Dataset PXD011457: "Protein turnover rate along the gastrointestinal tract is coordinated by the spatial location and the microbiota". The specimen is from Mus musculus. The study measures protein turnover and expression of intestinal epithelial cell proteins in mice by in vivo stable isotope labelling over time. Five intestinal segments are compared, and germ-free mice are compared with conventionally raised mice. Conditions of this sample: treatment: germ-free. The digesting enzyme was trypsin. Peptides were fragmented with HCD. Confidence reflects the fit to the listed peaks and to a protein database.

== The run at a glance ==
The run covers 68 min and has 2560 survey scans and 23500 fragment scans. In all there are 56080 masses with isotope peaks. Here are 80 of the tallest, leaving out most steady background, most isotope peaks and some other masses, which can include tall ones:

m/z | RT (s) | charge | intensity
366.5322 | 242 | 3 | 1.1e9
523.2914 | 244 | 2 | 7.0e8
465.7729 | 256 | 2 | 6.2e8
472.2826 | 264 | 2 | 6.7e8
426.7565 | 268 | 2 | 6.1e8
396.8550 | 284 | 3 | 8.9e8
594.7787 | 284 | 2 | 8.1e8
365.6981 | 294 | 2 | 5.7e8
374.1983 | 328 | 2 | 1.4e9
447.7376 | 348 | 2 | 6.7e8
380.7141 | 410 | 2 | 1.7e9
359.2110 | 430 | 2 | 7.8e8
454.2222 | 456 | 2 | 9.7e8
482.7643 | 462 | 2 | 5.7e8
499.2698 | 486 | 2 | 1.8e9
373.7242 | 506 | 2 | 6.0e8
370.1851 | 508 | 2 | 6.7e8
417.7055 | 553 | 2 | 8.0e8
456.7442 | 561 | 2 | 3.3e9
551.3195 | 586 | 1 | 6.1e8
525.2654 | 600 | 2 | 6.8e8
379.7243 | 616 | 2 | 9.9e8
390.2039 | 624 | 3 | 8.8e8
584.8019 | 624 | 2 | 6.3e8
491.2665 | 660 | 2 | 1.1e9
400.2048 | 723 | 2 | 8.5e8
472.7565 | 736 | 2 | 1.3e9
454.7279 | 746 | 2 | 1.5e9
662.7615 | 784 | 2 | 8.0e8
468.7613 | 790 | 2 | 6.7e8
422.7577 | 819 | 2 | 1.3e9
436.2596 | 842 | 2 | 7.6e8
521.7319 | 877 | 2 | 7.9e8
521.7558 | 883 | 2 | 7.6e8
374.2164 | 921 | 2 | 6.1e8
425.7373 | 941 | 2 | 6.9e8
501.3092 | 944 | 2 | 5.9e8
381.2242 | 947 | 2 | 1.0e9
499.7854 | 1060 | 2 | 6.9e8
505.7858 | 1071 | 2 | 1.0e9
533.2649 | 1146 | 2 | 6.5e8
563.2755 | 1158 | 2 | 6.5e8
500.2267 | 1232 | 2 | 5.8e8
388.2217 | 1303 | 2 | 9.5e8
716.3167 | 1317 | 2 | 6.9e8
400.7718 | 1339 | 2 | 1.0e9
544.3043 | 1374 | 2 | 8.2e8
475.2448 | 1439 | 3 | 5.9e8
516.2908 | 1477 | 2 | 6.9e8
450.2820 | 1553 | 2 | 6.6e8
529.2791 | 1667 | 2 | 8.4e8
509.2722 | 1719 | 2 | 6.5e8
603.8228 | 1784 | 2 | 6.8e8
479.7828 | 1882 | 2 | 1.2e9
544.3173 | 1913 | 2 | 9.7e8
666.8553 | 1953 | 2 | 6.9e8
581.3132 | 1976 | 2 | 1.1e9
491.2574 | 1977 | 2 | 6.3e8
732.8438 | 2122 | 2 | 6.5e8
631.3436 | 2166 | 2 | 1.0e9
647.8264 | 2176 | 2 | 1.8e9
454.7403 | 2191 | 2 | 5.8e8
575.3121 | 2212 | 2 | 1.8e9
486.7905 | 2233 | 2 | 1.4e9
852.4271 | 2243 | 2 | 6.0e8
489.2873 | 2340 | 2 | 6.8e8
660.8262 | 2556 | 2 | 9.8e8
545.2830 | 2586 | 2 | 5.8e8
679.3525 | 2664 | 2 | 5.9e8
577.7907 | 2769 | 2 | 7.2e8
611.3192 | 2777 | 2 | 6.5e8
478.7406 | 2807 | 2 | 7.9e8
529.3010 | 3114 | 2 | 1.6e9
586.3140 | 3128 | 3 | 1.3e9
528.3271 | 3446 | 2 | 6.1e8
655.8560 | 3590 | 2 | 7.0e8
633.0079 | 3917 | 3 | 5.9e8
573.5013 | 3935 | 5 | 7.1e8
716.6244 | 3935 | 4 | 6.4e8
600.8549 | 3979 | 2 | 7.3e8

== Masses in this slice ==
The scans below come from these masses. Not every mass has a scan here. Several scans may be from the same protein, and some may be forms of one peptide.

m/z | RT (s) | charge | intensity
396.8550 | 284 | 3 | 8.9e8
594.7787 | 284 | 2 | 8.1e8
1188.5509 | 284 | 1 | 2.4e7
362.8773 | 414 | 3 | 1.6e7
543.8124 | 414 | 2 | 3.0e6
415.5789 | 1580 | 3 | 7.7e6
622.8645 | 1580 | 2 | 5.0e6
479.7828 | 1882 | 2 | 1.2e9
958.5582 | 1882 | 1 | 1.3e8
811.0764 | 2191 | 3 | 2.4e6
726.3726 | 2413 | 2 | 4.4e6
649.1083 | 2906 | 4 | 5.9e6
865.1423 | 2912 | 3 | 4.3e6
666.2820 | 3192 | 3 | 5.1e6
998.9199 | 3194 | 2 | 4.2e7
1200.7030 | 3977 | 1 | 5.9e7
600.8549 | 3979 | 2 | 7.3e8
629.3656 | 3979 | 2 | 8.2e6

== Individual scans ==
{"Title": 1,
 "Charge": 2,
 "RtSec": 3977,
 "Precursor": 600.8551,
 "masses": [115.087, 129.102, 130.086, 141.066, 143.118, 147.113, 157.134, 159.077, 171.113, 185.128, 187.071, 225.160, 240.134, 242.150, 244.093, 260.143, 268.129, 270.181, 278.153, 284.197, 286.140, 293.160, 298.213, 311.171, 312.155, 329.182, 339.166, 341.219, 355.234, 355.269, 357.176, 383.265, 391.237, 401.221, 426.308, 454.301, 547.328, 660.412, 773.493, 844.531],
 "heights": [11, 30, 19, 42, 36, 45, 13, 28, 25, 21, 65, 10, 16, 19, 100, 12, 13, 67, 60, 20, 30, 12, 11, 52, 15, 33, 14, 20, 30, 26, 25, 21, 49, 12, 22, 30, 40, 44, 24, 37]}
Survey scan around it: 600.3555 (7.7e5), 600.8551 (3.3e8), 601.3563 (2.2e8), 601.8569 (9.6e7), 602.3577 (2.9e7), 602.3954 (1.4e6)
Fragment annotation: 147.113 (y1 +K), 278.153 (y2 +M), 391.237 (y3 +L), 547.328 (y5 +GV), 660.412 (y6 +L), 773.493 (y7 +I), 844.531 (y8 +A), 187.071 (b2 +AD), 244.093 (b3 +G), 357.176 (b4 +L), 129.102 (y1-H2O), 130.086 (y1-NH3), 260.143 (y2-H2O), 339.166 (b4-H2O), 159.077 (a2), 329.182 (a4), 143.118 (int(GL-CO)), 157.134 (int(LA-CO)), 171.113 (int(GL)), 185.128 (int(LA)), 242.150 (int(GLA)), 270.181 (int(LGV)), 284.197 (int(ILG)), 286.140 (int(DGL)), 298.213 (int(LAI)), 355.234 (int(GLAI)), 383.265 (int(ILGV)), 401.221 (int(GVLM))
First choice: ADGLAILGVLMK (0.99)

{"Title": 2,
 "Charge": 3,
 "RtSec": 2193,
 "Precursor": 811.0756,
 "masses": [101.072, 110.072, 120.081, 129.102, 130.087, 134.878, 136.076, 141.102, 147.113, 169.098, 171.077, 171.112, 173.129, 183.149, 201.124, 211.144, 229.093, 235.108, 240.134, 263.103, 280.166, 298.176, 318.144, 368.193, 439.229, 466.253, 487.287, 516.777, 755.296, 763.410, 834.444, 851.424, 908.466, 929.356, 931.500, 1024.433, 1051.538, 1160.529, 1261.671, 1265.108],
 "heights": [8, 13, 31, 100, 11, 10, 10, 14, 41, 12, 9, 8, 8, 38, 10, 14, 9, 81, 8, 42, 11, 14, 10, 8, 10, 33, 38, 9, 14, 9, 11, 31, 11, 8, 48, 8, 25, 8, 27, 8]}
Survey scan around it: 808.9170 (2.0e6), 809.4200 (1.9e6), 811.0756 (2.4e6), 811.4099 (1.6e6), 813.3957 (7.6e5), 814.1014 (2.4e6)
Fragment annotation: 147.113 (y1 +K), 487.287 (y5), 851.424 (y8 +SYN), 1051.538 (y10 +SI), 1261.671 (y12 +PL), 755.296 (b7), 929.356 (b9 +SS), 129.102 (y1-H2O), 130.087 (y1-NH3), 201.124 (y2-NH3), 171.077 (b2-H2O), 1024.433 (b10-H2O), 280.166 (int(PLS-H2O)), 298.176 (int(PLS)), 110.072 (imm(H)), 136.076 (imm(Y))
First choice: TSEANHDSSLKPLSISYNPATAK (0.90)

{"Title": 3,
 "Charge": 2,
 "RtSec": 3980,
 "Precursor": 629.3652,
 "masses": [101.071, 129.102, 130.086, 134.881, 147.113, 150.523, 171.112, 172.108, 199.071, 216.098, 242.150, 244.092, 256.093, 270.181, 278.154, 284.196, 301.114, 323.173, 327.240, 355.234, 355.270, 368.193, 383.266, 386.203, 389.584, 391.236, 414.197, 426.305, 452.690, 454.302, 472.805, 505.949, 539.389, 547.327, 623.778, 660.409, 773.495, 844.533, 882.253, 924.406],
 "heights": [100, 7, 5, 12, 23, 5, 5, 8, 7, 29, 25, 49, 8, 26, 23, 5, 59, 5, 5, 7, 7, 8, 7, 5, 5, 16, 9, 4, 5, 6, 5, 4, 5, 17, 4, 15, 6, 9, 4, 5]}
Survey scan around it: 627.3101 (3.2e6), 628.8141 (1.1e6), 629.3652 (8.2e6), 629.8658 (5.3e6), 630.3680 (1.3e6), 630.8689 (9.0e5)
Compared with scan 1, the neutral mass is about 57.02 Da heavier. Shared peaks include that scan's y1, y2, y3, y5, y6, y7 and y8. Shifted by that mass: that scan's b2 to 244.092, b3 to 301.114, b4 to 414.197.
Fragment annotation: 147.113 (y1 +K), 278.154 (y2 +M), 391.236 (y3 +L), 547.327 (y5 +GV), 660.409 (y6 +L), 773.495 (y7 +I), 844.533 (y8 +A), 244.092 (b2 +[+57.0215]-AD), 301.114 (b3 +G), 414.197 (b4 +L), 129.102 (y1-H2O), 130.086 (y1-NH3), 101.071 (a1), 216.098 (a2), 386.203 (a4), 171.112 (int(GL)), 242.150 (int(GLA)), 270.181 (int(LGV)), 284.196 (int(ILG)), 355.234 (int(GLAI)), 383.266 (int(ILGV))
First choice: [+57.0215]-ADGLAILGVLMK (0.65); alternatively AD[+57.0215]GLAILGVLMK (0.05)
The doubt is over which residue is modified.

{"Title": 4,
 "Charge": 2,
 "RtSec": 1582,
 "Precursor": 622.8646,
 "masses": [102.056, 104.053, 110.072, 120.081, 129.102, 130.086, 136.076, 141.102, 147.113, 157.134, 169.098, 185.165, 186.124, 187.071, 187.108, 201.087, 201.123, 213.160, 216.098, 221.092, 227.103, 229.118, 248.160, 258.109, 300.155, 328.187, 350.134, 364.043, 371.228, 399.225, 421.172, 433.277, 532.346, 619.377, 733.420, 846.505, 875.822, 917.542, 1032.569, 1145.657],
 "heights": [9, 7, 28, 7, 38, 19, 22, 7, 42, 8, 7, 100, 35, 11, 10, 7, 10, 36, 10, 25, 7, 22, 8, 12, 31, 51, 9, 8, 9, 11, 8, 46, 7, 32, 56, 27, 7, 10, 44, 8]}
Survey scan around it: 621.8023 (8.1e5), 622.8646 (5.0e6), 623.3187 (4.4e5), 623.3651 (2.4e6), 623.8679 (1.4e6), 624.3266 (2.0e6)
Fragment annotation: 147.113 (y1 +K), 248.160 (y2 +T), 433.277 (y3 +K[+57.0215]), 532.346 (y4 +V), 619.377 (y5 +S), 733.420 (y6 +N), 846.505 (y7 +L), 917.542 (y8 +A), 1032.569 (y9 +D), 1145.657 (y10 +L), 213.160 (b2 +VL), 328.187 (b3 +D), 399.225 (b4 +A), 129.102 (y1-H2O), 130.086 (y1-NH3), 185.165 (a2), 371.228 (a4), 169.098 (int(SV-H2O)), 187.071 (int(DA)), 187.108 (int(SV)), 201.123 (int(LD-CO)), 229.118 (int(LD)), 300.155 (int(LDA))
First choice: VLDALNSVK[+57.0215]TK (0.90)

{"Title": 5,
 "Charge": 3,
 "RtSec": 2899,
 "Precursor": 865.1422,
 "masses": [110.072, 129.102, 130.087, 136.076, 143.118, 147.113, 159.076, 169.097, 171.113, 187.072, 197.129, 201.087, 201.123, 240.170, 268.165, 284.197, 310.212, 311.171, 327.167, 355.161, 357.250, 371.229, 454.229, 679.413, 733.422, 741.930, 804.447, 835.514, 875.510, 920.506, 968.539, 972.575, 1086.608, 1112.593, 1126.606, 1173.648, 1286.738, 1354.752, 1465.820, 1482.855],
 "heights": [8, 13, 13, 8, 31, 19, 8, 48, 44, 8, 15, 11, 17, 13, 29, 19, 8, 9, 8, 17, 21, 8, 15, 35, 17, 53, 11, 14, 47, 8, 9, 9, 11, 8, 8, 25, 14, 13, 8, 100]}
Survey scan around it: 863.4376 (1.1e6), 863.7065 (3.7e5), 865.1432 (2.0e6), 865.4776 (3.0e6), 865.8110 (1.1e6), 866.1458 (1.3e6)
Fragment annotation: 147.113 (y1 +K), 357.250 (y3 +PL), 679.413 (y6 +PPQ), 835.514 (y7 +R), 972.575 (y8 +H), 1086.608 (y9 +N), 1173.648 (y10 +S), 1286.738 (y11 +L), 1482.855 (y13 +PV), 741.930 (y13²⁺), 875.510 (y16²⁺ +PAV), 968.539 (y18²⁺ +GE), 171.113 (b2 +GL), 284.197 (b3 +L), 371.229 (b4 +S), 129.102 (y1-H2O), 130.087 (y1-NH3), 1465.820 (y13-NH3), 733.422 (y13-NH3²⁺), 143.118 (a2), 159.076 (int(SA)), 169.097 (int(PA)), 187.072 (int(EG)), 197.129 (int(VP)), 201.087 (int(AE)), 201.123 (int(LS)), 268.165 (int(PAV)), 310.212 (int(PVL)), 355.161 (int(GEPA)), 110.072 (imm(H))
First choice: GLLSSAEGEPAVPVLSNHRPPQPLK (0.99)

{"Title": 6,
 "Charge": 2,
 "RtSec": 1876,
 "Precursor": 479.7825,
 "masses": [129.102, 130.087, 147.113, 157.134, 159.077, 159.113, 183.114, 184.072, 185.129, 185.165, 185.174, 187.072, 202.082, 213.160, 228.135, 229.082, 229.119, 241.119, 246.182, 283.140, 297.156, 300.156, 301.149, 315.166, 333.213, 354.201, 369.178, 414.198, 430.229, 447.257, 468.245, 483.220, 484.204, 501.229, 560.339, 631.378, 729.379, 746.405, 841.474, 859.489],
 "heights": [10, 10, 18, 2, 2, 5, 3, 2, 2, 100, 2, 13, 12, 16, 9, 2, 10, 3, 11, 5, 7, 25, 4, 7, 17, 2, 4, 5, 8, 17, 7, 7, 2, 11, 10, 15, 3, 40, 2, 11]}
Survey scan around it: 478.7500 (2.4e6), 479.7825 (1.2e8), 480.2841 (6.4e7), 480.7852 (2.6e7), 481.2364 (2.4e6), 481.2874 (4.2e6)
Against scan 4, the neutral mass is about 286.16 Da lighter. Recurring here: that scan's b2 and y1. Shifted by that mass: that scan's y4 to 246.182 (y2 here), y5 to 333.213 (y3 here), y6 to 447.257 (y4 here), y7 to 560.339 (y5 here), y8 to 631.378 (y6 here).
Fragment annotation: 147.113 (y1 +K), 246.182 (y2 +V), 333.213 (y3 +S), 447.257 (y4 +N), 560.339 (y5 +L), 631.378 (y6 +A), 746.405 (y7 +D), 859.489 (y8 +L), 213.160 (b2 +VL), 129.102 (y1-H2O), 130.087 (y1-NH3), 430.229 (y4-NH3), 729.379 (y7-NH3), 841.474 (y8-H2O), 185.165 (a2), 157.134 (int(AL-CO)), 159.077 (int(DA-CO)), 184.072 (int(NS-H2O)), 185.129 (int(AL)), 187.072 (int(DA)), 202.082 (int(NS)), 228.135 (int(LN)), 229.119 (int(LD)), 283.140 (int(NSV-H2O)), 297.156 (int(LNS-H2O)), 300.156 (int(LDA)), 301.149 (int(NSV)), 315.166 (int(LNS)), 414.198 (int(DALN))
First choice: VLDALNSVK (0.99)

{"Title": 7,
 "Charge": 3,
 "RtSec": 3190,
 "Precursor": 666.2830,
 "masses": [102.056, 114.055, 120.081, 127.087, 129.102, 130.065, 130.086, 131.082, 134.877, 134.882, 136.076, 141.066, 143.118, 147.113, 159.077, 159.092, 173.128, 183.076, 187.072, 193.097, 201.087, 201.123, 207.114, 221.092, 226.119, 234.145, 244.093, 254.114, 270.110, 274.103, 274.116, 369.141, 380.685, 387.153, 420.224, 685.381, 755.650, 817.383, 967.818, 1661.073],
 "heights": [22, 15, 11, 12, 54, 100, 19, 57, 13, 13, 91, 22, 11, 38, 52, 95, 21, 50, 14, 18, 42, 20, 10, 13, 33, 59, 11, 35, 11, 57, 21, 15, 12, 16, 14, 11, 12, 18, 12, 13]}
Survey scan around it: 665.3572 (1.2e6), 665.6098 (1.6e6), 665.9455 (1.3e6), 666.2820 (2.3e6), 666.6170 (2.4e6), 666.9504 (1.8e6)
Fragment annotation: 147.113 (y1 +K), 234.145 (y2 +S), 420.224 (y3 +W), 380.685 (y6²⁺ +PDQ), 817.383 (y7 +G), 114.055 (b1 +[+42.0106]-A), 201.087 (b2 +S), 387.153 (b4 +AD), 129.102 (y1-H2O), 130.086 (y1-NH3), 183.076 (b2-H2O), 254.114 (b3-H2O), 369.141 (b4-H2O), 131.082 (int(SA-CO)), 141.066 (int(SA-H2O)), 159.077 (int(SA)), 187.072 (int(AD)), 193.097 (int(GY-CO)), 221.092 (int(GY)), 244.093 (int(EN)), 270.110 (int(GPD)), 274.103 (int(SAD)), 274.116 (int(WS)), 102.056 (imm(E)), 136.076 (imm(Y)), 159.092 (imm(W))
First choice: [+42.0106]-ASADWGYGSENGPDQWSK (0.90)

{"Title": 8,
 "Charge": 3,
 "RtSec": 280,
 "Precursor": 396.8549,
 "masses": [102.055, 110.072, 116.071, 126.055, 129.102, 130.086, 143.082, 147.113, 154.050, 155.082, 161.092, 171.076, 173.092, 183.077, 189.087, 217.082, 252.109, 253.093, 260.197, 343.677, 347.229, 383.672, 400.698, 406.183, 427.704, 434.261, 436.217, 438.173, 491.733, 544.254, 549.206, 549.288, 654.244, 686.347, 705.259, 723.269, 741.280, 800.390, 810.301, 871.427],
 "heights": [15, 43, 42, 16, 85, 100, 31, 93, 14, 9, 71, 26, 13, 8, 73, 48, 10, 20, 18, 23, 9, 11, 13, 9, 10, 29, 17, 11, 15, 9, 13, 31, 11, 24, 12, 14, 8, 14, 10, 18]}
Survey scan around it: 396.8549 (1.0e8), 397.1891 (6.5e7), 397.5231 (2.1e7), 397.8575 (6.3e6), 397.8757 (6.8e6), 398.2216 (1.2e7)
Fragment annotation: 147.113 (y1 +K), 260.197 (y2 +L), 347.229 (y3 +S), 434.261 (y4 +S), 549.288 (y5 +D), 686.347 (y6 +H), 343.677 (y6²⁺), 800.390 (y7 +N), 400.698 (y7²⁺), 871.427 (y8 +A), 436.217 (y8²⁺), 544.254 (y10²⁺ +SE), 189.087 (b2 +TS), 129.102 (y1-H2O), 130.086 (y1-NH3), 427.704 (y8-NH3²⁺), 491.733 (y9-H2O²⁺), 171.076 (b2-H2O), 161.092 (a2), 217.082 (int(SE)), 252.109 (int(NH)), 253.093 (int(HD)), 438.173 (int(ANHD)), 102.055 (imm(E)), 110.072 (imm(H))
First choice: TSEANHDSSLK (0.99)

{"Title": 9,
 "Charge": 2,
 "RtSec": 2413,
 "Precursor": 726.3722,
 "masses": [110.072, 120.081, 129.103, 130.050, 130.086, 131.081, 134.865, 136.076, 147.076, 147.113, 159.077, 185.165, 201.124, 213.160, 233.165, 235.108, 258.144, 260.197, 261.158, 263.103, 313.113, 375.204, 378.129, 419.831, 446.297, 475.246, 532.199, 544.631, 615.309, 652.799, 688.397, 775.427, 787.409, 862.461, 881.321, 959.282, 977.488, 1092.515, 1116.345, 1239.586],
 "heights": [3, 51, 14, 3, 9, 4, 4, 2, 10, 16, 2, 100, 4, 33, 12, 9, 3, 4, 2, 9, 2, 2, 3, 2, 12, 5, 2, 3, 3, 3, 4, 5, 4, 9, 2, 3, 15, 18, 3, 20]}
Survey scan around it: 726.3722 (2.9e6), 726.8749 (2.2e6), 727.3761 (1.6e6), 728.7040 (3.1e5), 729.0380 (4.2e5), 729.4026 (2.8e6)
Fragment annotation: 147.113 (y1 +K), 260.197 (y2 +L), 446.297 (y4 +SV), 688.397 (y6 +NQ), 775.427 (y7 +S), 862.461 (y8 +S), 977.488 (y9 +D), 1092.515 (y10 +D), 1239.586 (y11 +F), 213.160 (b2 +VI), 129.103 (y1-H2O), 130.086 (y1-NH3), 185.165 (a2), 233.165 (int(IF-CO)), 235.108 (int(FD-CO)), 261.158 (int(IF)), 263.103 (int(FD)), 378.129 (int(FDD)), 120.081 (imm(F))
First choice: VIFDDSSNQSVLK (0.99)

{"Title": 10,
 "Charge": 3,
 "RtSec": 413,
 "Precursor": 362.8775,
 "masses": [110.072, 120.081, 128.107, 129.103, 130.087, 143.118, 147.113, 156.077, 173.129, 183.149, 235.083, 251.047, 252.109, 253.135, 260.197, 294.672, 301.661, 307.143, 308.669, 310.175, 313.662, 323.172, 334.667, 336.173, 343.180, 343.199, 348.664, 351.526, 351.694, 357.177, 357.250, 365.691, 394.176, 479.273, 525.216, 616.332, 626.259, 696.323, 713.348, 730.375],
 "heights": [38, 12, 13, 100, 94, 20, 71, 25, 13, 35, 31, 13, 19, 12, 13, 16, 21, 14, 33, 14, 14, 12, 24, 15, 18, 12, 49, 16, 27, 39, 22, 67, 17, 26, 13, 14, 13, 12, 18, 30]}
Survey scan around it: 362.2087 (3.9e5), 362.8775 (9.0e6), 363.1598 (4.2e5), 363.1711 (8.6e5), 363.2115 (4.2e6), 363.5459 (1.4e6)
Fragment annotation: 147.113 (y1 +K), 260.197 (y2 +L), 357.250 (y3 +P), 252.109 (b2 +NH), 253.135 (b4²⁺ +RP), 301.661 (b5²⁺ +P), 730.375 (b6 +Q), 365.691 (b6²⁺), 129.103 (y1-H2O), 130.087 (y1-NH3), 235.083 (b2-NH3), 713.348 (b6-NH3), 357.177 (b6-NH3²⁺), 323.172 (int(PPQ)), 479.273 (int(RPPQ)), 110.072 (imm(H))
First choice: NHRPPQPLK (0.99)

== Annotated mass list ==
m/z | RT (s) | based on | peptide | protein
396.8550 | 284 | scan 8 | TSEANHDSSLK | Ca1
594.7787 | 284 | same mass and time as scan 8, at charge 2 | TSEANHDSSLK | Ca1
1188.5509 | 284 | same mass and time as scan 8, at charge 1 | TSEANHDSSLK | Ca1
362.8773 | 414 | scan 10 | NHRPPQPLK | Ca1 (or a close relative)
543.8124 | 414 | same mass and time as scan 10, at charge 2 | NHRPPQPLK | Ca1 (or a close relative)
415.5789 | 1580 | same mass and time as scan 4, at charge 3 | VLDALNSVK[+57.0215]TK | Ca1
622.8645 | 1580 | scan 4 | VLDALNSVK[+57.0215]TK | Ca1
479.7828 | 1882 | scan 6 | VLDALNSVK | Ca1
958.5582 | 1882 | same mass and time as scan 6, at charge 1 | VLDALNSVK | Ca1
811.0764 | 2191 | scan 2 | TSEANHDSSLKPLSISYNPATAK | Ca1
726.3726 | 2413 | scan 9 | VIFDDSSNQSVLK | Ca1
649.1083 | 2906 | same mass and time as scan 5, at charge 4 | GLLSSAEGEPAVPVLSNHRPPQPLK | Ca1
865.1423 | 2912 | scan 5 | GLLSSAEGEPAVPVLSNHRPPQPLK | Ca1
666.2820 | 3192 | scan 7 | [+42.0106]-ASADWGYGSENGPDQWSK | Ca1
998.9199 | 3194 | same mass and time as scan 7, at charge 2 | [+42.0106]-ASADWGYGSENGPDQWSK | Ca1
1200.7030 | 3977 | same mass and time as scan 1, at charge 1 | ADGLAILGVLMK | Ca1
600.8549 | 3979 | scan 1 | ADGLAILGVLMK | Ca1
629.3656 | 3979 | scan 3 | [+57.0215]-ADGLAILGVLMK (uncertain) | Ca1, if the peptide is right

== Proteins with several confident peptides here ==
- Scans 1, 2, 4, 5, 6, 7, 8, 9 and 10: 9 peptides of Carbonic anhydrase 1 (Ca1, P13634). These scans cover residues 2-19, 36-58, 69-81, 139-150, 161-171 and 229-253 of its 261 residues. 1 of the peptides could also come from a close relative. Scan 3 may belong here too.